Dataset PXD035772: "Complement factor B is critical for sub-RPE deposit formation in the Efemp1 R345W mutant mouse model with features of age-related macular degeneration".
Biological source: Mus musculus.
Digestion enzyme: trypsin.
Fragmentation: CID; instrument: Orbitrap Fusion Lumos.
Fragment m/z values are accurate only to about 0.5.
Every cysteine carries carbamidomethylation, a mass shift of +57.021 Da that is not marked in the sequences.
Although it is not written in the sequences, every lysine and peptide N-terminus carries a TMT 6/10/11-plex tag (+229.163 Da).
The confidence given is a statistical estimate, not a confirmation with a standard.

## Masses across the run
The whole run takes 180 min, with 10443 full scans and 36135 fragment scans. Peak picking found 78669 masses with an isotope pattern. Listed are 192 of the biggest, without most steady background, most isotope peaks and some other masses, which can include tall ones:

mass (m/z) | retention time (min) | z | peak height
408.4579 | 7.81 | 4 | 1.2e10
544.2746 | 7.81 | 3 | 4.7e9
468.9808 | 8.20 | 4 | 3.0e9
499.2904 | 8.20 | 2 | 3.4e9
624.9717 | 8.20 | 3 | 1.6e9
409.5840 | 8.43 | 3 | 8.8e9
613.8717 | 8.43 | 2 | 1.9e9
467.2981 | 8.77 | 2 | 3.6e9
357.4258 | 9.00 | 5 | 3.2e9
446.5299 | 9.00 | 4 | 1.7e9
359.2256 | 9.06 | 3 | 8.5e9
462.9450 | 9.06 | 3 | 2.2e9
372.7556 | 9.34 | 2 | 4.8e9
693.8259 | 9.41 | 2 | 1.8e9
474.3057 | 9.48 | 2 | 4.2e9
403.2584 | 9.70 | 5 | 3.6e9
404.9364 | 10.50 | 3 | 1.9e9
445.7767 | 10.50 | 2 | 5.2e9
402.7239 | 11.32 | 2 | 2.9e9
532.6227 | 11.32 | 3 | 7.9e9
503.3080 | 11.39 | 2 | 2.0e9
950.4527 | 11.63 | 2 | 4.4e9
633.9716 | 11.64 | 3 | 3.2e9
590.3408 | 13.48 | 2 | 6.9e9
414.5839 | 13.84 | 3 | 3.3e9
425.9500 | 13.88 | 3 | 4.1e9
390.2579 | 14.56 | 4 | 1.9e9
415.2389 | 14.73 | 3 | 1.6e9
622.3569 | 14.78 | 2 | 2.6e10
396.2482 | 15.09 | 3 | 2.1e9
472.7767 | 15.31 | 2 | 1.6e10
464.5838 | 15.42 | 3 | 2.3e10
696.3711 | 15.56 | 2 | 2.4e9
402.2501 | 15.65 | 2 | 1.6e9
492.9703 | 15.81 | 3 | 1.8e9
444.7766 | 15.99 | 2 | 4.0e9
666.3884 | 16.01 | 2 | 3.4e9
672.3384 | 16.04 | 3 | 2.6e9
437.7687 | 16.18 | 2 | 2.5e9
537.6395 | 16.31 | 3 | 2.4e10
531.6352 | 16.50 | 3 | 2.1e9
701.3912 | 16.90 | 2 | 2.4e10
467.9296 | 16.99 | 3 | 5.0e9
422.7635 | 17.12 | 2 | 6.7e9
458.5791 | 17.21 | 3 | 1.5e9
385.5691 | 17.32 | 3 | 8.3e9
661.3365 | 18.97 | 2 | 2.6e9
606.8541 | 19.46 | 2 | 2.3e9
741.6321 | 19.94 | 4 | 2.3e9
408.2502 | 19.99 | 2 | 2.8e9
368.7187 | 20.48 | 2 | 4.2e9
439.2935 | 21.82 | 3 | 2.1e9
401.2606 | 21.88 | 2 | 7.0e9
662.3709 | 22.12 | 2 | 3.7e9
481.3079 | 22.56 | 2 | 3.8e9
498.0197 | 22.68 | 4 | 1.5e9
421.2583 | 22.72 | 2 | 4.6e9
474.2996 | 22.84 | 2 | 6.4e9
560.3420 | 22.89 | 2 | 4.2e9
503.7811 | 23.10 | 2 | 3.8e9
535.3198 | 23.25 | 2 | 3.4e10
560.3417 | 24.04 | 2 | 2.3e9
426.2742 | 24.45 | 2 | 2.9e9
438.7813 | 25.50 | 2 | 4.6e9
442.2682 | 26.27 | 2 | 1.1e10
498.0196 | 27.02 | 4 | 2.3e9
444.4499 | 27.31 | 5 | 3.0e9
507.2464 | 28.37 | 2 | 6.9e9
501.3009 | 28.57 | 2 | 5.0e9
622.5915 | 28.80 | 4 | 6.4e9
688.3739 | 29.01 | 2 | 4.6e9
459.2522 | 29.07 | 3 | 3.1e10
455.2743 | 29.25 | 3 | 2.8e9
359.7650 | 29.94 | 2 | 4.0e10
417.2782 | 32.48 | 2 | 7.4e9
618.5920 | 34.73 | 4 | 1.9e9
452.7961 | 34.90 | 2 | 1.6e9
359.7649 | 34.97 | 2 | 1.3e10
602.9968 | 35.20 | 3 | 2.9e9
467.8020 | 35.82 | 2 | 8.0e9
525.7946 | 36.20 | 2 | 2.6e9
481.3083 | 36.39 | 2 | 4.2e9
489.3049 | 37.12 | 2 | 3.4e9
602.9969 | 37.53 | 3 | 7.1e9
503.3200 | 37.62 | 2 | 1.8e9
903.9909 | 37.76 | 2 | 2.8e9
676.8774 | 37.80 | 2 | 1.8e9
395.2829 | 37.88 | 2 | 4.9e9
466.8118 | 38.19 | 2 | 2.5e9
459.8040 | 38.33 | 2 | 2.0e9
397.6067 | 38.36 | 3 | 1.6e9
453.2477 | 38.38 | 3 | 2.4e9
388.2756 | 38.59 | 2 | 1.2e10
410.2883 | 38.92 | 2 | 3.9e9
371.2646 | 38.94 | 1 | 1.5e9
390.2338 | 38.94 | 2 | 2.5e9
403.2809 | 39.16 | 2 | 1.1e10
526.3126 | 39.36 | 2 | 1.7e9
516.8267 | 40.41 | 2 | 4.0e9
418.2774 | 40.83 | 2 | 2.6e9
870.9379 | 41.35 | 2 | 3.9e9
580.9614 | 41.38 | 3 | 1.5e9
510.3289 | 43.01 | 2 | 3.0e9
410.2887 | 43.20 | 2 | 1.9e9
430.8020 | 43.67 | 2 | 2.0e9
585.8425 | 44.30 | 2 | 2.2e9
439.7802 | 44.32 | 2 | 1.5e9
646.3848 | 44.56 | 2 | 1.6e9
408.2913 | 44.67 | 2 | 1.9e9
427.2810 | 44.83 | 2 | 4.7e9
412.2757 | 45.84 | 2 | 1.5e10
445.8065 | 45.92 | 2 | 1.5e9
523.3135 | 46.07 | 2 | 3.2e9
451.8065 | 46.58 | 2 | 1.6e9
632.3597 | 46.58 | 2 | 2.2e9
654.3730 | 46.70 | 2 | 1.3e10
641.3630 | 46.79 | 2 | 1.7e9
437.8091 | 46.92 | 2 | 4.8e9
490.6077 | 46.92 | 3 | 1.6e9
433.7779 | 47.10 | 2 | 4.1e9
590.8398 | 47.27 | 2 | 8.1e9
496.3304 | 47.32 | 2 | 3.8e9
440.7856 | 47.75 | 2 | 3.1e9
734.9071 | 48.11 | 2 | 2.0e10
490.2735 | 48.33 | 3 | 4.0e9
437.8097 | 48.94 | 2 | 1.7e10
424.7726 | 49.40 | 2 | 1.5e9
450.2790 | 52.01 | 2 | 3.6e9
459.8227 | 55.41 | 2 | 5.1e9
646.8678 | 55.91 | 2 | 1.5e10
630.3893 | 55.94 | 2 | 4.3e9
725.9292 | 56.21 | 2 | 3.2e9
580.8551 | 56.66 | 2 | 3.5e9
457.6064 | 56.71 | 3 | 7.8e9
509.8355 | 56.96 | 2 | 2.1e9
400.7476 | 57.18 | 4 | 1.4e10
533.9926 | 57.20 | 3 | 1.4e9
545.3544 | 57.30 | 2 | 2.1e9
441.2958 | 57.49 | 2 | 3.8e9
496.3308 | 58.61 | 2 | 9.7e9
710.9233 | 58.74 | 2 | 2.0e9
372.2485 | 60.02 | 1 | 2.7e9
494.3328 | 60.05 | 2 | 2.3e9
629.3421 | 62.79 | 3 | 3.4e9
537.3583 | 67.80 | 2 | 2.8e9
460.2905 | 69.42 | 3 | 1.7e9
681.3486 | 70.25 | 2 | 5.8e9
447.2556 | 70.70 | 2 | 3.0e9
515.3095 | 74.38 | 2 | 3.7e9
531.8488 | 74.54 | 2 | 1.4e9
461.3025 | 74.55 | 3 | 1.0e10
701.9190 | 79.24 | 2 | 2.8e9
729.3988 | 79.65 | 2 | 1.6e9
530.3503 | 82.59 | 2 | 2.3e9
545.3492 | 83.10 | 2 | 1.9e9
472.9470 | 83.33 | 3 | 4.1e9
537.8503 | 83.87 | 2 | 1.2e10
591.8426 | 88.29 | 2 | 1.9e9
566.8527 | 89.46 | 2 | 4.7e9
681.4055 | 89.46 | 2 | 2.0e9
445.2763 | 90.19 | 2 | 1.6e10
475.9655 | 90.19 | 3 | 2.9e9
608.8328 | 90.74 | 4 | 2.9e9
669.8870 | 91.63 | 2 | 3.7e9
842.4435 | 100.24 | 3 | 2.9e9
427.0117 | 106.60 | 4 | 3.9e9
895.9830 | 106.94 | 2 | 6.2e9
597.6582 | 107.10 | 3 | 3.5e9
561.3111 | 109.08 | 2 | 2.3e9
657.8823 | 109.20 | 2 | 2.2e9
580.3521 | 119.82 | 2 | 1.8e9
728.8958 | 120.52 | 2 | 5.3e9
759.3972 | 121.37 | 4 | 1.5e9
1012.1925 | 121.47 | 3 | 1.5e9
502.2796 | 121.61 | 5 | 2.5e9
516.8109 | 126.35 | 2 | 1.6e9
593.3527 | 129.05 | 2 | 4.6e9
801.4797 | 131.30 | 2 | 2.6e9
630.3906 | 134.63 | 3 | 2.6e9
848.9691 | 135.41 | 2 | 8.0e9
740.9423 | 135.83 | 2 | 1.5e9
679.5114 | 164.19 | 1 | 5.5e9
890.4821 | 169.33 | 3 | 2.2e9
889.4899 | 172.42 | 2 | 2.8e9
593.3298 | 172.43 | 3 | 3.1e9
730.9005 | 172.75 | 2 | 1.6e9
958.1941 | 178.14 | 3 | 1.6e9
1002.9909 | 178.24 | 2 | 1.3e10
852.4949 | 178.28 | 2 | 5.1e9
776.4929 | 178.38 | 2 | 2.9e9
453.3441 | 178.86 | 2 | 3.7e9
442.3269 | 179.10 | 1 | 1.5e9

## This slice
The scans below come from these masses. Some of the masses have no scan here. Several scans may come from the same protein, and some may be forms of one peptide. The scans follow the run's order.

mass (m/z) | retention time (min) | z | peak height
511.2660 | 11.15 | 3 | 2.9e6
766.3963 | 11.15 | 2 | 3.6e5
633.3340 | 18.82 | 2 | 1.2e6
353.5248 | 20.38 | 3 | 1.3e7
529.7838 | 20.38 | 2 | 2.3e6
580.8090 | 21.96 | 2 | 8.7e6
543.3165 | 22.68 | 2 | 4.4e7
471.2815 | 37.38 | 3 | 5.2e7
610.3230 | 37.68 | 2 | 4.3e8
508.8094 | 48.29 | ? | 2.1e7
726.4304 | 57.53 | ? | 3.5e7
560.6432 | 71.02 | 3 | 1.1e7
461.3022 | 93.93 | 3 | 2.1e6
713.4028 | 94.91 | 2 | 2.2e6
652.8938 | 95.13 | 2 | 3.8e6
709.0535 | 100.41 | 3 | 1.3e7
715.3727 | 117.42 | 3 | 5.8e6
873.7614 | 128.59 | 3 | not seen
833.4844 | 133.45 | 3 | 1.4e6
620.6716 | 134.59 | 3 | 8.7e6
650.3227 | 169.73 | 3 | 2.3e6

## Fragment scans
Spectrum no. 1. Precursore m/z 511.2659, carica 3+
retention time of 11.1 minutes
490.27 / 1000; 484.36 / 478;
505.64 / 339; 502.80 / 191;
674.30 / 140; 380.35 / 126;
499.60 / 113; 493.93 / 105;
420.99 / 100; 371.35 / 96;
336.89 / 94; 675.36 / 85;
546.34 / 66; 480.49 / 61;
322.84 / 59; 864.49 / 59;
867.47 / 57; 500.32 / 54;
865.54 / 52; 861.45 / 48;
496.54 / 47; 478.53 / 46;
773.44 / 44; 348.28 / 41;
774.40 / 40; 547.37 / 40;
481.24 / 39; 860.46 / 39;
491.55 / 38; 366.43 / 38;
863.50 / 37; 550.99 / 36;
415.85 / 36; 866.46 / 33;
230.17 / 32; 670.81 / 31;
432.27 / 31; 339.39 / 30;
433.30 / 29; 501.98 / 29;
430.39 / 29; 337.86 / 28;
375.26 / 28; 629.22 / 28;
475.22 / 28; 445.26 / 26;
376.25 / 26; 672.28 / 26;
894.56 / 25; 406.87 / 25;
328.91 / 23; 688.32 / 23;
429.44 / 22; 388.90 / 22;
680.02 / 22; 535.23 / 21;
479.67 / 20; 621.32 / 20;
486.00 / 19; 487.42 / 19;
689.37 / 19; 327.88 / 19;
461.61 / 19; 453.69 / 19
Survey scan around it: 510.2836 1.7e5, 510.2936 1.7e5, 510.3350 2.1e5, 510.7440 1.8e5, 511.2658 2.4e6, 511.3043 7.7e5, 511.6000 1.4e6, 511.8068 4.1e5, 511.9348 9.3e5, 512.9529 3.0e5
Proposed peptide: M[+15.9949]GTHSVQNGTVR
Match confidence: very strong, 98%
Source protein: Rho GTPase-activating protein 24 (Arhgap24, Q8C4V1)
Labelled peaks:
* 336.89 = b4^2
* 371.35 = b5-18^2
* 375.26 = y3
* 380.35 = b5^2
* 420.99 = b6-18^2
* 432.27 = y4
* 490.27 = y9-18^2
* 493.93 = b7^2
* 499.60 = y9^2
* 505.64 = precursor-18^3
* 535.23 = b3
* 546.34 = y5
* 672.28 = b4
* 674.30 = y6
* 773.44 = y7
* 860.46 = y8

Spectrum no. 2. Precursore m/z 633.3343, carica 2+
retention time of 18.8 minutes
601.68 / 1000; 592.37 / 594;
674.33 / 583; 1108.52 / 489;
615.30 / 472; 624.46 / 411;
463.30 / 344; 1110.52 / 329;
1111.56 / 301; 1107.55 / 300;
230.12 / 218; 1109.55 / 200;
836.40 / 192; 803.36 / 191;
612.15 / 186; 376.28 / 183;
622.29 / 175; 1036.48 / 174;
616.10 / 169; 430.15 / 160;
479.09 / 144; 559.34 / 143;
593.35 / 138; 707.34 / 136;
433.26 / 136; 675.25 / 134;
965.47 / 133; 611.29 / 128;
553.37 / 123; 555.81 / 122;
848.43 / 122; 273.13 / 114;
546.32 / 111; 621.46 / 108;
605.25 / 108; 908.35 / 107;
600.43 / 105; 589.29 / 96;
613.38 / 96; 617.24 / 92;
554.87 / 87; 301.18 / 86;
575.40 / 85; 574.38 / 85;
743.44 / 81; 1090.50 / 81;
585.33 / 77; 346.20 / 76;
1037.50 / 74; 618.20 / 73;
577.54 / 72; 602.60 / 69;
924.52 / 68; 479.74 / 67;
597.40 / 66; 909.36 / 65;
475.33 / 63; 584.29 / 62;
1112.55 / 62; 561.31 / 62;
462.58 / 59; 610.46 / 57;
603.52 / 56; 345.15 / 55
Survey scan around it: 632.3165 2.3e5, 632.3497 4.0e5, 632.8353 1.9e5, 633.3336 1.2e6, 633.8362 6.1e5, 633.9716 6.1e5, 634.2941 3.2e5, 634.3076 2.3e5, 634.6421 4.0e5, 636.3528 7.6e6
Proposed peptide: AEEDESK
Match confidence: very strong, 99%
Source protein: Zinc finger and SCAN domain-containing protein 21 (Zscan21, Q07231)
Labelled peaks:
* 273.13 = a1
* 301.18 = b1
* 345.15 = y4-18^2
* 376.28 = y1
* 430.15 = b2
* 463.30 = y2
* 559.34 = b3
* 574.38 = y3-18
* 575.40 = y3-17
* 592.37 = y3
* 593.35 = y3 isotope
* 624.46 = precursor-18^2
* 674.33 = b4
* 675.25 = b4 isotope
* 707.34 = y4
* 803.36 = b5
* 836.40 = y5
* 965.47 = y6

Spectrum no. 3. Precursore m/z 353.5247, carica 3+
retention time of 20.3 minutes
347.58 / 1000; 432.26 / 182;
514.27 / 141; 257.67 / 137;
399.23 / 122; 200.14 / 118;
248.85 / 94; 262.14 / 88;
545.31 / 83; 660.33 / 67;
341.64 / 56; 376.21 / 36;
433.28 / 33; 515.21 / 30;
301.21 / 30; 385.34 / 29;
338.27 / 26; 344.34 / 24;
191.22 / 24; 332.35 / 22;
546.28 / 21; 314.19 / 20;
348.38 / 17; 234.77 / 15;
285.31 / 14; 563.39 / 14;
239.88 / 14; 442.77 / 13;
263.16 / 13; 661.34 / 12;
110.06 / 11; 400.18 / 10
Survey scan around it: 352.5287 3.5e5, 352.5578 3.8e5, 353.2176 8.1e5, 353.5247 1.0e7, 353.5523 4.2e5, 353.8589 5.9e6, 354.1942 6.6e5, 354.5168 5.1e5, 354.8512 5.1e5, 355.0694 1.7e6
Proposed peptide: AMLDHSR
Match confidence: very strong, 99%
Source protein: Myelin protein P0 (Mpz, P27573)
Labelled peaks:
* 110.06 = Imm-H
* 200.14 = y3^2
* 248.85 = y4-18^2
* 257.67 = y4^2
* 262.14 = y2
* 301.21 = b1
* 347.58 = precursor-18^3
* 399.23 = y3
* 400.18 = y3 isotope
* 432.26 = b2
* 433.28 = b2 isotope
* 514.27 = y4
* 515.21 = y4 isotope
* 545.31 = b3
* 546.28 = b3 isotope
* 660.33 = b4
* 661.34 = b4 isotope

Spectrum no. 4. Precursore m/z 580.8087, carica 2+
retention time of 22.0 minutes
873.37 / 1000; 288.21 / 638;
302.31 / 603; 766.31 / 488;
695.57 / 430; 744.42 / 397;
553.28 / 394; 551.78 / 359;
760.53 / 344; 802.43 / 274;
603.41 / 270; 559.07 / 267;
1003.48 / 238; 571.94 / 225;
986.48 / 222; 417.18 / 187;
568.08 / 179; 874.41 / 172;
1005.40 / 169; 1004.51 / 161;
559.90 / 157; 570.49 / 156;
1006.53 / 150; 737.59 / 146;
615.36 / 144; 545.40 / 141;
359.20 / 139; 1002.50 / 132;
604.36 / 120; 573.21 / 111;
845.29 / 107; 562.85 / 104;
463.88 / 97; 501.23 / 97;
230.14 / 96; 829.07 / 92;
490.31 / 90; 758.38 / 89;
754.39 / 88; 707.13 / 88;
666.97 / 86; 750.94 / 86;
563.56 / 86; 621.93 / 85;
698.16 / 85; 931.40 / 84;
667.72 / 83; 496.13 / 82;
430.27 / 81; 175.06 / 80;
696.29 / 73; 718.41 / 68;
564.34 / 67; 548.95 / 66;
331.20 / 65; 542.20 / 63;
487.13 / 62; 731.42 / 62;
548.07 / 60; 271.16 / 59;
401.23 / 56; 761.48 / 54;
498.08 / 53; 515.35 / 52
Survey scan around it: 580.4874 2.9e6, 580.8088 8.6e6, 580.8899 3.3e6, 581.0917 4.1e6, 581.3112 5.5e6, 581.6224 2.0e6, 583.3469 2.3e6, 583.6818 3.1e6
Proposed peptide: EAGQEELR
Match confidence: very strong, 98%
Source protein: Nesprin-1 (Syne1, Q6ZWR6)
Labelled peaks:
* 175.06 = y1
* 271.16 = y2-17
* 288.21 = y2
* 331.20 = a1
* 359.20 = b1
* 417.18 = y3
* 430.27 = b2
* 487.13 = b3
* 571.94 = precursor-18^2
* 615.36 = b4
* 731.42 = y6
* 744.42 = b5
* 802.43 = y7
* 873.37 = b6
* 874.41 = b6 isotope
* 986.48 = b7

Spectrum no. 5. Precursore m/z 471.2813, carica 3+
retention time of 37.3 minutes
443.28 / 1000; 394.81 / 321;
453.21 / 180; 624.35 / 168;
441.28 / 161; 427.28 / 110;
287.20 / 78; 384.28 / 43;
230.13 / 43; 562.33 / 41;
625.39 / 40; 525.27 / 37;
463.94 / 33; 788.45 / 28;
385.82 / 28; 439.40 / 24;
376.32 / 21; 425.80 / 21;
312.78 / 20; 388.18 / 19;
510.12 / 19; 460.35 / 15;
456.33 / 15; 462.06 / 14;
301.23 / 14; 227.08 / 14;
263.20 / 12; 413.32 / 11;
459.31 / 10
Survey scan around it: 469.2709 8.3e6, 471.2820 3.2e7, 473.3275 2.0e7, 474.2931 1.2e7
Proposed peptide: ASHVPESVK
Match confidence: very strong, 99%
Source protein: 3'(2'),5'-bisphosphate nucleotidase 1 (Bpnt1, Q9Z0S1)
Labelled peaks:
* 301.23 = b1
* 312.78 = b4^2
* 376.32 = y1
* 385.82 = y5-18^2
* 388.18 = b2
* 394.81 = y5^2
* 425.80 = b6^2
* 525.27 = b3
* 562.33 = y3
* 624.35 = b4
* 625.39 = b4 isotope
* 788.45 = y5

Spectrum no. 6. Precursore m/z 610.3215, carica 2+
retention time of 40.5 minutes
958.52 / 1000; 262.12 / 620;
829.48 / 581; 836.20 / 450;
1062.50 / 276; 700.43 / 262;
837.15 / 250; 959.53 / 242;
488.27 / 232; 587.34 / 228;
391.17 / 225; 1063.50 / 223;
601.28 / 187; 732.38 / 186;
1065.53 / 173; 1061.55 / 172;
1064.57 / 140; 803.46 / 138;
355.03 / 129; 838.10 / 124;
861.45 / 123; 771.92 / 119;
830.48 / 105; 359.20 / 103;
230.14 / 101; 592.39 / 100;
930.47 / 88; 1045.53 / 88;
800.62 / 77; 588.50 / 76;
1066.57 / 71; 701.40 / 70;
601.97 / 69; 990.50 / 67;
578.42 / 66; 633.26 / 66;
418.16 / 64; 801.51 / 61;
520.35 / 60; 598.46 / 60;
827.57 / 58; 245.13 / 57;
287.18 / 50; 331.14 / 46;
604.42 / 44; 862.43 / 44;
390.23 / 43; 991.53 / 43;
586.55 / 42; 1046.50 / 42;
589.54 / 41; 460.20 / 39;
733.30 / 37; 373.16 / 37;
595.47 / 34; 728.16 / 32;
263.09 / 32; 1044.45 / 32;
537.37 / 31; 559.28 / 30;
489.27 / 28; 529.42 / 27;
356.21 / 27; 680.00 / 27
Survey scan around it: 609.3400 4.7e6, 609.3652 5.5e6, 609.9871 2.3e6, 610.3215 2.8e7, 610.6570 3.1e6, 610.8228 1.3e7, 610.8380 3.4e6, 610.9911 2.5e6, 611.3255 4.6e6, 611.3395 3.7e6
Proposed peptide: EEVIEESR
Match confidence: very strong, 99%
Source protein: Caveolae-associated protein 1 (Cavin1, O54724)
Labelled peaks:
* 245.13 = y2-17
* 262.12 = y2
* 331.14 = a1
* 359.20 = b1
* 373.16 = y3-18
* 391.17 = y3
* 460.20 = a2
* 488.27 = b2
* 489.27 = b2 isotope
* 520.35 = y4
* 559.28 = a3
* 587.34 = b3
* 588.50 = b3 isotope
* 601.28 = precursor-18^2
* 633.26 = y5
* 700.43 = b4
* 701.40 = b4 isotope
* 732.38 = y6
* 733.30 = y6 isotope
* 829.48 = b5
* 830.48 = b5 isotope
* 861.45 = y7
* 862.43 = y7 isotope
* 930.47 = a6
* 958.52 = b6
* 959.53 = b6 isotope
* 1045.53 = b7
* 1046.50 = b7 isotope

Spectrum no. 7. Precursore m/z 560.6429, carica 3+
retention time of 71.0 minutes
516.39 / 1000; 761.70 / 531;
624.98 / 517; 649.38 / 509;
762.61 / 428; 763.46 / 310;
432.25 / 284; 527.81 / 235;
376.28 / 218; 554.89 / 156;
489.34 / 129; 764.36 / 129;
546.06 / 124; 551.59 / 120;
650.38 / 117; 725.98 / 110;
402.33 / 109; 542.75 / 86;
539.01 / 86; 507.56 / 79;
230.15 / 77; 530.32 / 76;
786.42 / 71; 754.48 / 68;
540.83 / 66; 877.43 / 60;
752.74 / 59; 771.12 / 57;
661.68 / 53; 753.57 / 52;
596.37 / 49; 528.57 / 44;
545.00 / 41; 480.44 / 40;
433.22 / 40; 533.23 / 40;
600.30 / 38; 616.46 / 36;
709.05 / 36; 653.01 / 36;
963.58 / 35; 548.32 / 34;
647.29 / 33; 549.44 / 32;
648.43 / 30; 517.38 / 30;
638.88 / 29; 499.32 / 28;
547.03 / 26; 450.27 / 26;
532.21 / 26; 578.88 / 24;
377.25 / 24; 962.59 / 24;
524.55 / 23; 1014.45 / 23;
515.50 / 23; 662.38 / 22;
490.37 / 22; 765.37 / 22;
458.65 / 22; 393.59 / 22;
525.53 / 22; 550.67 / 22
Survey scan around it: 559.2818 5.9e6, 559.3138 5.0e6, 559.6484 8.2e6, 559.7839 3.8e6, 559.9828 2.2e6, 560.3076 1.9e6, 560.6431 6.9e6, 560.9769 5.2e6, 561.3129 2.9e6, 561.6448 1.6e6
Proposed peptide: SDTNRLDCLK
Match confidence: very strong, 99%
Source protein: Extracellular matrix protein 1 (Ecm1, Q61508)
Labelled peaks:
* 376.28 = y1
* 377.25 = y1 isotope
* 402.33 = b5^2
* 432.25 = b2
* 433.22 = b2 isotope
* 489.34 = y2
* 490.37 = y2 isotope
* 516.39 = b7^2
* 533.23 = b3
* 554.89 = precursor-18^3
* 596.37 = b8^2
* 624.98 = y8^2
* 647.29 = b4
* 649.38 = y3
* 650.38 = y3 isotope
* 653.01 = b9^2
* 764.36 = y4
* 765.37 = y4 isotope
* 786.42 = b5-17
* 877.43 = y5

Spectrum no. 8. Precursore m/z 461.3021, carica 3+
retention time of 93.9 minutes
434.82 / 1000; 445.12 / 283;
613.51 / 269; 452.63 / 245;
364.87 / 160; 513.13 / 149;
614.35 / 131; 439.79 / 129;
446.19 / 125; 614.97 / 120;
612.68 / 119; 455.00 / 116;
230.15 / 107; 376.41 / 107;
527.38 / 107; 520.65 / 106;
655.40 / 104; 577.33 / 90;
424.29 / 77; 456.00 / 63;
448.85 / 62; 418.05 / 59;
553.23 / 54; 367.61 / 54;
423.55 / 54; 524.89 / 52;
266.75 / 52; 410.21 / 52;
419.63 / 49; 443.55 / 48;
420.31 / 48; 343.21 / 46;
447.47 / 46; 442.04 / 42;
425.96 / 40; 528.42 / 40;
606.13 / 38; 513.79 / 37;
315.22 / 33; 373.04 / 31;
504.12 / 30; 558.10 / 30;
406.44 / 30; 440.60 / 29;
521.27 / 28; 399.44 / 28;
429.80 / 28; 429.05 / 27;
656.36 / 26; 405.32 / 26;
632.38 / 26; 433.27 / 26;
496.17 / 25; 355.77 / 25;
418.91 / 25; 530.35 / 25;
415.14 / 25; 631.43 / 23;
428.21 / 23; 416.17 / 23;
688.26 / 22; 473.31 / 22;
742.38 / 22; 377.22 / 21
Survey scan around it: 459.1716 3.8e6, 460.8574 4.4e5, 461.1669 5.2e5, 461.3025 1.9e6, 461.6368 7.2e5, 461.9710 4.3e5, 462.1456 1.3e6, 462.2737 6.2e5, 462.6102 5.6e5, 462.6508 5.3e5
Proposed peptide: none found

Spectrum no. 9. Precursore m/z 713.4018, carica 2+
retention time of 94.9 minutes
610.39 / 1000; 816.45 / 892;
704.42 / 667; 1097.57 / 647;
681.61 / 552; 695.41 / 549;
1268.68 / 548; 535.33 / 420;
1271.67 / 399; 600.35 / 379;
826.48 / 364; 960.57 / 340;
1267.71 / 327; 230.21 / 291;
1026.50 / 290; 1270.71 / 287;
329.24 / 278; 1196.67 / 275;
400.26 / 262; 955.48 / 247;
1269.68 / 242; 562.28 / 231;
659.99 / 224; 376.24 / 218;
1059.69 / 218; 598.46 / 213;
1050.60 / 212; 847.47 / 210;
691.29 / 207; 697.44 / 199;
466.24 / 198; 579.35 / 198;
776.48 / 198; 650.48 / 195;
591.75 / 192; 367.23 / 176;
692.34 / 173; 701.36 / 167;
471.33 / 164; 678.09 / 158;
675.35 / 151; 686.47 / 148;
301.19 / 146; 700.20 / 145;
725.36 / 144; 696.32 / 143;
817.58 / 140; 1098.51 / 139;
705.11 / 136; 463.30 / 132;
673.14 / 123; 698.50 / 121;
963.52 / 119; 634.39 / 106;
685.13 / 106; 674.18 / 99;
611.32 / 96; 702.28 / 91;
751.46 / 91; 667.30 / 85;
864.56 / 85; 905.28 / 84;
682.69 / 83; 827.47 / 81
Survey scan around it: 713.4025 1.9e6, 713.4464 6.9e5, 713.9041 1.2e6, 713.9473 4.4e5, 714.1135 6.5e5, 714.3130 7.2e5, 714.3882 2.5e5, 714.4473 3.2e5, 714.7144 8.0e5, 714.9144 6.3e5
Proposed peptide: VAAETDFSK
Match confidence: very strong, 99%
Source protein: SRC kinase signaling inhibitor 1 (Srcin1, Q9QWI6)
Labelled peaks:
* 301.19 = a1
* 329.24 = b1
* 376.24 = y1
* 400.26 = b2
* 463.30 = y2
* 471.33 = b3
* 600.35 = b4
* 610.39 = y3
* 611.32 = y3 isotope
* 701.36 = b5
* 702.28 = b5 isotope
* 704.42 = precursor-18^2
* 725.36 = y4
* 816.45 = b6
* 817.58 = b6 isotope
* 826.48 = y5
* 827.47 = y5 isotope
* 955.48 = y6
* 963.52 = b7
* 1026.50 = y7
* 1050.60 = b8
* 1097.57 = y8
* 1098.51 = y8 isotope

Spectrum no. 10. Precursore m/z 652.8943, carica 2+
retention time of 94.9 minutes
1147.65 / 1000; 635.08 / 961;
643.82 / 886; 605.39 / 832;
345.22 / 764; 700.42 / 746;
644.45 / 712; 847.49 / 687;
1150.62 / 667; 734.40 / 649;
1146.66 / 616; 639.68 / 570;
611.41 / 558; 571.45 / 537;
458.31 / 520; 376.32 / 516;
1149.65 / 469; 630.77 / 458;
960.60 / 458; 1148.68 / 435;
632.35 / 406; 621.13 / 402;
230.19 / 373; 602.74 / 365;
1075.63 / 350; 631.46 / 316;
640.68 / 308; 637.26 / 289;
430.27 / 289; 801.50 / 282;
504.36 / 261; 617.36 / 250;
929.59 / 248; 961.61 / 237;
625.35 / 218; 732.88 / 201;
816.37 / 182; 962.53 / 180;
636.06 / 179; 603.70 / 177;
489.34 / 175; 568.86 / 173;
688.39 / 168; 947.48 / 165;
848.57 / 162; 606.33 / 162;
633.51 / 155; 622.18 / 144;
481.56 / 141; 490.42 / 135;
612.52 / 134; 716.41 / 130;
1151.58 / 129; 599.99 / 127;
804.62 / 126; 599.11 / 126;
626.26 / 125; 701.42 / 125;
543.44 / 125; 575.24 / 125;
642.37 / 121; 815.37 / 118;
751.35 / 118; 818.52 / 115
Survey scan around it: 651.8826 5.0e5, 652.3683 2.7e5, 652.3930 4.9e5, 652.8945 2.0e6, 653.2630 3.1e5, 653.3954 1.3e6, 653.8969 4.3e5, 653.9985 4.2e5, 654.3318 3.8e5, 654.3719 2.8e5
Proposed peptide: DILETQK
Match confidence: very strong, 98%
Source protein: Envoplakin (Evpl, Q9D952)
Labelled peaks:
* 345.22 = b1
* 376.32 = y1
* 430.27 = a2
* 458.31 = b2
* 504.36 = y2
* 543.44 = a3
* 571.45 = b3
* 605.39 = y3
* 606.33 = y3 isotope
* 643.82 = precursor-18^2
* 700.42 = b4
* 701.42 = b4 isotope
* 716.41 = y4-18
* 734.40 = y4
* 801.50 = b5
* 847.49 = y5
* 848.57 = y5 isotope
* 929.59 = b6
* 960.60 = y6
* 961.61 = y6 isotope

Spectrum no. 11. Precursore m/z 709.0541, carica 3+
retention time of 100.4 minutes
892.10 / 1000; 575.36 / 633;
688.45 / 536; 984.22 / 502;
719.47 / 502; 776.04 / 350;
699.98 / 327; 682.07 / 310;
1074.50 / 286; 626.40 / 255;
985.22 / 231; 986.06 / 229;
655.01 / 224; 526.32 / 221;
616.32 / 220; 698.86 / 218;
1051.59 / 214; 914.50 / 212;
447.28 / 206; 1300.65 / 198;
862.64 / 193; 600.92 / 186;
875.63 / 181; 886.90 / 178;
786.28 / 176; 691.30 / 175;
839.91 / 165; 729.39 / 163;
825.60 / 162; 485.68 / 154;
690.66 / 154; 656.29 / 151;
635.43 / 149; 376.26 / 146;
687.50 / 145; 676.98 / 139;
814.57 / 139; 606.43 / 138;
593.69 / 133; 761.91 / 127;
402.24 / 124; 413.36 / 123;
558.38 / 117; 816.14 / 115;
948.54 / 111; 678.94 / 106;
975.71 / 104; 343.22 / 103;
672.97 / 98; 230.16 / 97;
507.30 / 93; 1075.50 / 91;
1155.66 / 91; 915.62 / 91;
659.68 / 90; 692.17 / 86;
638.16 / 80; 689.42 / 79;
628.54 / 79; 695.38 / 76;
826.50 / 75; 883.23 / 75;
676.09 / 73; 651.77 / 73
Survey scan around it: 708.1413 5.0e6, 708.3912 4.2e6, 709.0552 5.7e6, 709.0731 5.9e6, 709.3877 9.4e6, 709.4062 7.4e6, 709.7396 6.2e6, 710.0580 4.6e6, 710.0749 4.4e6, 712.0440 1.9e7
Proposed peptide: GDTLIGQCPEHLQAK
Match confidence: very strong, 99%
Source protein: Nesprin-1 (Syne1, Q6ZWR6)
Labelled peaks:
* 376.26 = y1
* 402.24 = b2
* 413.36 = y5^2
* 447.28 = y2
* 526.32 = y7^2
* 575.36 = y3
* 606.43 = y8^2
* 616.32 = b4
* 688.45 = y4
* 689.42 = y4 isotope
* 698.86 = y10^2
* 719.47 = b11^2
* 729.39 = b5
* 776.04 = b12^2
* 825.60 = y5
* 826.50 = y5 isotope
* 839.91 = b13^2
* 862.64 = y13^2
* 875.63 = b14^2
* 914.50 = b7
* 915.62 = b7 isotope
* 1051.59 = y7
* 1074.50 = b8
* 1075.50 = b8 isotope
* 1300.65 = b10

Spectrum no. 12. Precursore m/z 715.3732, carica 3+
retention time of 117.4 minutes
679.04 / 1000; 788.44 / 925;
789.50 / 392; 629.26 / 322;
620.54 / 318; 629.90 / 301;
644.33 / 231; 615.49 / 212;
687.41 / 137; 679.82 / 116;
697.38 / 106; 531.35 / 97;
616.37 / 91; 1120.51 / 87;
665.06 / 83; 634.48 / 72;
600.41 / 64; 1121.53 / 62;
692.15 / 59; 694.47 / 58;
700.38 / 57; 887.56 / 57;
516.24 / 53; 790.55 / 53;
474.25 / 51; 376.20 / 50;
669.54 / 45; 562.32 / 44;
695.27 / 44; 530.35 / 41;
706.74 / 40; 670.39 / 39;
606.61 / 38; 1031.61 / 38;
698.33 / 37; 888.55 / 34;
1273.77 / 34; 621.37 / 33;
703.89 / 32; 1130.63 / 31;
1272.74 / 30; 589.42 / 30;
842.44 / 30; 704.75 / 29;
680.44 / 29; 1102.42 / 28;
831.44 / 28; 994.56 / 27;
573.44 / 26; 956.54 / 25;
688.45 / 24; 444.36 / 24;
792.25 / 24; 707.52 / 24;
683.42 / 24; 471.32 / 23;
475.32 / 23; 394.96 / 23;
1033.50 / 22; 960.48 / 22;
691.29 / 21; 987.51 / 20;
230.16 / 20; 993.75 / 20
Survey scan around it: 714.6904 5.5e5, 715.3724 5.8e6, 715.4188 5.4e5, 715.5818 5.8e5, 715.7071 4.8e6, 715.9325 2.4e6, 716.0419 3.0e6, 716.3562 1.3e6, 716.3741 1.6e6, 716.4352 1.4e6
Against scan 5, this peptide measures about 732.28 Da heavier. The peaks in common include scan 5's y1, y3 and y5. Moved by the same mass, divided by the ion's charge: scan 5's b1 to 1033.50 (b6 here), b2 to 1120.51 (b7 here), b4^2 to 679.04 (b9^2 here).
Proposed peptide: NYEYYASHVPESVK
Match confidence: very strong, 99%
Source protein: 3'(2'),5'-bisphosphate nucleotidase 1 (Bpnt1, Q9Z0S1)
Labelled peaks:
* 376.20 = y1
* 562.32 = y3
* 620.54 = b8-18^2
* 629.26 = b8^2
* 679.04 = b9^2
* 691.29 = y4
* 788.44 = y5
* 789.50 = y5 isotope
* 887.56 = y6
* 888.55 = y6 isotope
* 1033.50 = b6
* 1120.51 = b7
* 1121.53 = b7 isotope

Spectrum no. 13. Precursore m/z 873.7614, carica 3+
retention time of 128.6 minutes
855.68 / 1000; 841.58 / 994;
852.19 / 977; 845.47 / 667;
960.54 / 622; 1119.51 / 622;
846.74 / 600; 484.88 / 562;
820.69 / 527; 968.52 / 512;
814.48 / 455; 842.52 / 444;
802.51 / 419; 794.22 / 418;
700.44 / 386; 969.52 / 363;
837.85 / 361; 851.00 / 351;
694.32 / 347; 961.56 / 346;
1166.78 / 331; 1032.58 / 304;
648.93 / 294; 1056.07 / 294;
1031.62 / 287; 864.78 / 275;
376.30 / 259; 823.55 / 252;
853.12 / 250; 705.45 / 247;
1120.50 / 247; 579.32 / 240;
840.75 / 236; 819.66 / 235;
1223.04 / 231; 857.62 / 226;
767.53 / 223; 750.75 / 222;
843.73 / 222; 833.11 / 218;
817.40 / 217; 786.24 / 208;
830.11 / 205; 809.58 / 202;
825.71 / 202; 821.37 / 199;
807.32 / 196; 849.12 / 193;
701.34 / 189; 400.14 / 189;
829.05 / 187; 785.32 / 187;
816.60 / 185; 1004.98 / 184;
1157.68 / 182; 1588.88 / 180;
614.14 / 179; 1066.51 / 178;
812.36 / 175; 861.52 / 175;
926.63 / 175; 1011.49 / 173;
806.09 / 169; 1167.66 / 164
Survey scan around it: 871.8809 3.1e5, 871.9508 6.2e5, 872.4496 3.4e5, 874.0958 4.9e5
Proposed peptide: SH[+15.9949]SNQLVTDCISAM[+15.9949]NPDTVLR
Match confidence: moderate, 70%
Other contenders: something else - very weak, 30%
Source protein: 3'(2'),5'-bisphosphate nucleotidase 1 (Bpnt1, Q9Z0S1), if the peptide is right
Labelled peaks:
* 400.14 = b5^2
* 694.32 = b10^2
* 700.44 = y6
* 701.34 = y6 isotope
* 794.22 = b12^2
* 814.48 = y7
* 830.11 = b13^2
* 960.54 = b15^2
* 1011.49 = b7
* 1032.58 = y9
* 1066.51 = b17^2 or y19-18^2
* 1119.51 = y10
* 1120.50 = y10 isotope
* 1157.68 = b19-18^2
* 1166.78 = b19^2
* 1223.04 = b20^2

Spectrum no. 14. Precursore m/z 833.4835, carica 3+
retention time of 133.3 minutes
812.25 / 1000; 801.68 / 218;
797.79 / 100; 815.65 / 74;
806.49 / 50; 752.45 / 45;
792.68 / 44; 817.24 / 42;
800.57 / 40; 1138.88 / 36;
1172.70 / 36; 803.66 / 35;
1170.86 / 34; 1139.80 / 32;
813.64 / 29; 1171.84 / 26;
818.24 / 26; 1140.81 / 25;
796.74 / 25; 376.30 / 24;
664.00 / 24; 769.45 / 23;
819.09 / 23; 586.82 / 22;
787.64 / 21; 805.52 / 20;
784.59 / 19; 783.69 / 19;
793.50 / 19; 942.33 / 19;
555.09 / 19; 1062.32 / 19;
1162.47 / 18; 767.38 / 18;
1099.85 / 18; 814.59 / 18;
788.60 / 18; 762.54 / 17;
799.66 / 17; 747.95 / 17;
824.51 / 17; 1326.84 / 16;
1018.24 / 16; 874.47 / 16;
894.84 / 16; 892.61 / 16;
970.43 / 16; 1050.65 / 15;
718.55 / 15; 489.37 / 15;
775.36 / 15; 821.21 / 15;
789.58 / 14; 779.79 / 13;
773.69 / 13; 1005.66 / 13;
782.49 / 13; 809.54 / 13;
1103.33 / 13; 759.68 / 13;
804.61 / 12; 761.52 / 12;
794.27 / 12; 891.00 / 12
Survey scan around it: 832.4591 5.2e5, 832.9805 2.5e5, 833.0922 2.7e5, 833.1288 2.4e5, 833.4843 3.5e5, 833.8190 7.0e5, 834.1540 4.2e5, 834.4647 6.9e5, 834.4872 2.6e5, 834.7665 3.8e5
Proposed peptide: AVSEVVRPASTPPIM[+15.9949]ASAIK
Match confidence: strong, 90%
Source protein: SRC kinase signaling inhibitor 1 (Srcin1, Q9QWI6)
Labelled peaks:
* 376.30 = y1
* 586.82 = y9^2
* 664.00 = b11^2
* 1138.88 = b9
* 1139.80 = b9 isotope
* 1172.70 = y9

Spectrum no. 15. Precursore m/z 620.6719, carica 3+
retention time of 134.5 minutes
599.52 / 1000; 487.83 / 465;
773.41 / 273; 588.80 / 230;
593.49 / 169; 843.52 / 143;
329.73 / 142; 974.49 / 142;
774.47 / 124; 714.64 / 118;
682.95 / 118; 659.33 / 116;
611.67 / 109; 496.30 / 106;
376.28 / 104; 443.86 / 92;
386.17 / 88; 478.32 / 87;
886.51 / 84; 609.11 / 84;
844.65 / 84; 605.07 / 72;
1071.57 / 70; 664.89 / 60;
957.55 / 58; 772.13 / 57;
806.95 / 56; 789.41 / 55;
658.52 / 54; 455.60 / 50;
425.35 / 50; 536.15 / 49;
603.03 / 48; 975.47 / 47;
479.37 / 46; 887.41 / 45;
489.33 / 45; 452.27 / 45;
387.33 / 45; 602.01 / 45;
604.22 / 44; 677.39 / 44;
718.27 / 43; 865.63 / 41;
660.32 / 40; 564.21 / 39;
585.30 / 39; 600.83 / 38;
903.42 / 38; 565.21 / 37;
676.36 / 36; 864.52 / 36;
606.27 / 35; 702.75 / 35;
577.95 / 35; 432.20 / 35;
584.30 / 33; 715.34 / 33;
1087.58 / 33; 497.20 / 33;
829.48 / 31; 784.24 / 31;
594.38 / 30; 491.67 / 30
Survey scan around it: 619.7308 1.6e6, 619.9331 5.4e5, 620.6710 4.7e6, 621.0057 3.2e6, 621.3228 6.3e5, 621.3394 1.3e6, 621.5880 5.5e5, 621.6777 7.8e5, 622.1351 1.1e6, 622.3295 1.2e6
Proposed peptide: TM[+15.9949]PTINAINYALHR
Match confidence: very strong, 99%
Source protein: RPE-retinal G protein-coupled receptor (Rgr, Q9Z2B3)
Labelled peaks:
* 425.35 = y3
* 443.86 = y7^2
* 478.32 = b2 or y4-18
* 487.83 = b7^2
* 496.30 = y4
* 497.20 = y4 isotope
* 659.33 = y5
* 660.32 = y5 isotope
* 676.36 = b4
* 682.95 = b10^2 or y12-18^2
* 773.41 = y6
* 774.47 = y6 isotope
* 789.41 = b5
* 843.52 = b13^2
* 886.51 = y7
* 887.41 = y7 isotope
* 903.42 = b6
* 957.55 = y8
* 974.49 = b7
* 975.47 = b7 isotope
* 1071.57 = y9
* 1087.58 = b8

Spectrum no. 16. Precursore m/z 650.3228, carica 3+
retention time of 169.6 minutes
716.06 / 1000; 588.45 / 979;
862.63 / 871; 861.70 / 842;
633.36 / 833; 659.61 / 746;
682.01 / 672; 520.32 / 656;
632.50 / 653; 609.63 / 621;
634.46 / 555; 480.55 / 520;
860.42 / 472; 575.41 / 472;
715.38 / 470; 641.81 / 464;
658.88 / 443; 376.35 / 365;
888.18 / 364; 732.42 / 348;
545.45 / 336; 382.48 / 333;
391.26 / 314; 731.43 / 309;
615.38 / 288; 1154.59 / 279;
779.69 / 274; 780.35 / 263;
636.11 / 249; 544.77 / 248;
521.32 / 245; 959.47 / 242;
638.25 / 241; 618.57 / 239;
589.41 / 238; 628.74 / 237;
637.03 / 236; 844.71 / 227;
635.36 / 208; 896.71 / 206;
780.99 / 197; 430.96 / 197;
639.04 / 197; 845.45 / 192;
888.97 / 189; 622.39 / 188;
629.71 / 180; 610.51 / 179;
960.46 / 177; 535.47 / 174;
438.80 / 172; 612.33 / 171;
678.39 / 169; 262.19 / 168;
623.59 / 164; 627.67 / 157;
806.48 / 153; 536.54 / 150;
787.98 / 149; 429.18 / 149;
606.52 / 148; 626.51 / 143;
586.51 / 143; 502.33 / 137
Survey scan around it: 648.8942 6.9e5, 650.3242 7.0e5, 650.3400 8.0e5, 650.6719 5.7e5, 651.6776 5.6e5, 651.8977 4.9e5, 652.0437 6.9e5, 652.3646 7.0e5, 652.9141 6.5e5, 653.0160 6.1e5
Against scan 6, the neutral mass is about 729.32 Da heavier. Recurring here: scan 6's y2, y3, y4, y5 and y6.
Proposed peptide: SDEAVEVEEVIEESR
Match confidence: very strong, 99%
Source protein: Caveolae-associated protein 1 (Cavin1, O54724)
Labelled peaks:
* 262.19 = y2
* 391.26 = y3
* 480.55 = b7^2
* 520.32 = y4
* 521.32 = y4 isotope
* 544.77 = b8^2
* 545.45 = y9^2
* 609.63 = b9^2 or y10^2
* 615.38 = y5-18 or b4-17
* 632.50 = b4
* 633.36 = y5
* 658.88 = b10^2
* 659.61 = y11^2
* 715.38 = b11^2
* 731.43 = b5
* 732.42 = y6
* 844.71 = b13^2
* 860.42 = b6
* 888.18 = b14^2
* 959.47 = b7
* 960.46 = b7 isotope

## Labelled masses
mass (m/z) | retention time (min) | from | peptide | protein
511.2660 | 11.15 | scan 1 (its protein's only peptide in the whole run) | M[+15.9949]GTHSVQNGTVR | Arhgap24 (rests on one peptide)
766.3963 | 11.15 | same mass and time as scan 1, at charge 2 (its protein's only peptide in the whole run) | M[+15.9949]GTHSVQNGTVR | Arhgap24 (rests on one peptide)
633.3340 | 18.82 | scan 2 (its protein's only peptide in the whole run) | AEEDESK | Zscan21 (rests on one peptide)
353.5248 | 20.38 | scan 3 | AMLDHSR | Mpz
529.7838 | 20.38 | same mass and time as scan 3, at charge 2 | AMLDHSR | Mpz
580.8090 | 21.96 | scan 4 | EAGQEELR | Syne1
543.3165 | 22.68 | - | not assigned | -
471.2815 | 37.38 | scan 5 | ASHVPESVK | Bpnt1
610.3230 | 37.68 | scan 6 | EEVIEESR | Cavin1
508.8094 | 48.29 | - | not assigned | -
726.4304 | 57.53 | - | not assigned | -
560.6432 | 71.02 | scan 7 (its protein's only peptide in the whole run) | SDTNRLDCLK | Ecm1 (rests on one peptide)
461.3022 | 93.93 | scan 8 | not assigned | -
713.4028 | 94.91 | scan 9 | VAAETDFSK | Srcin1
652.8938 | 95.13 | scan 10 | DILETQK | Evpl
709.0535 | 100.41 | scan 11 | GDTLIGQCPEHLQAK | Syne1
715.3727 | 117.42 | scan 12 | NYEYYASHVPESVK | Bpnt1
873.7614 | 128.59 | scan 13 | SH[+15.9949]SNQLVTDCISAM[+15.9949]NPDTVLR (uncertain) | Bpnt1, if the peptide is right
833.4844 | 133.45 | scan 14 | AVSEVVRPASTPPIM[+15.9949]ASAIK | Srcin1
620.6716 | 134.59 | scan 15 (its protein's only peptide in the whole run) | TM[+15.9949]PTINAINYALHR | Rgr (rests on one peptide)
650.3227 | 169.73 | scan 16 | SDEAVEVEEVIEESR | Cavin1

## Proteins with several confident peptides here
- Scans 4 and 11: 2 peptides of Nesprin-1 (Syne1, Q6ZWR6). These scans cover residues 2809-2816 and 3985-3999 of its 8799 residues.
- Scans 5 and 12: 2 peptides of 3'(2'),5'-bisphosphate nucleotidase 1 (Bpnt1, Q9Z0S1). These scans cover residues 290-303 of its 308 residues. Scan 13 may belong here too.
- Scans 6 and 16: 2 peptides of Caveolae-associated protein 1 (Cavin1, O54724). These scans cover residues 205-219 of its 392 residues.
- Scans 9 and 14: 2 peptides of SRC kinase signaling inhibitor 1 (Srcin1, Q9QWI6). These scans cover residues 915-923 and 1125-1144 of its 1250 residues.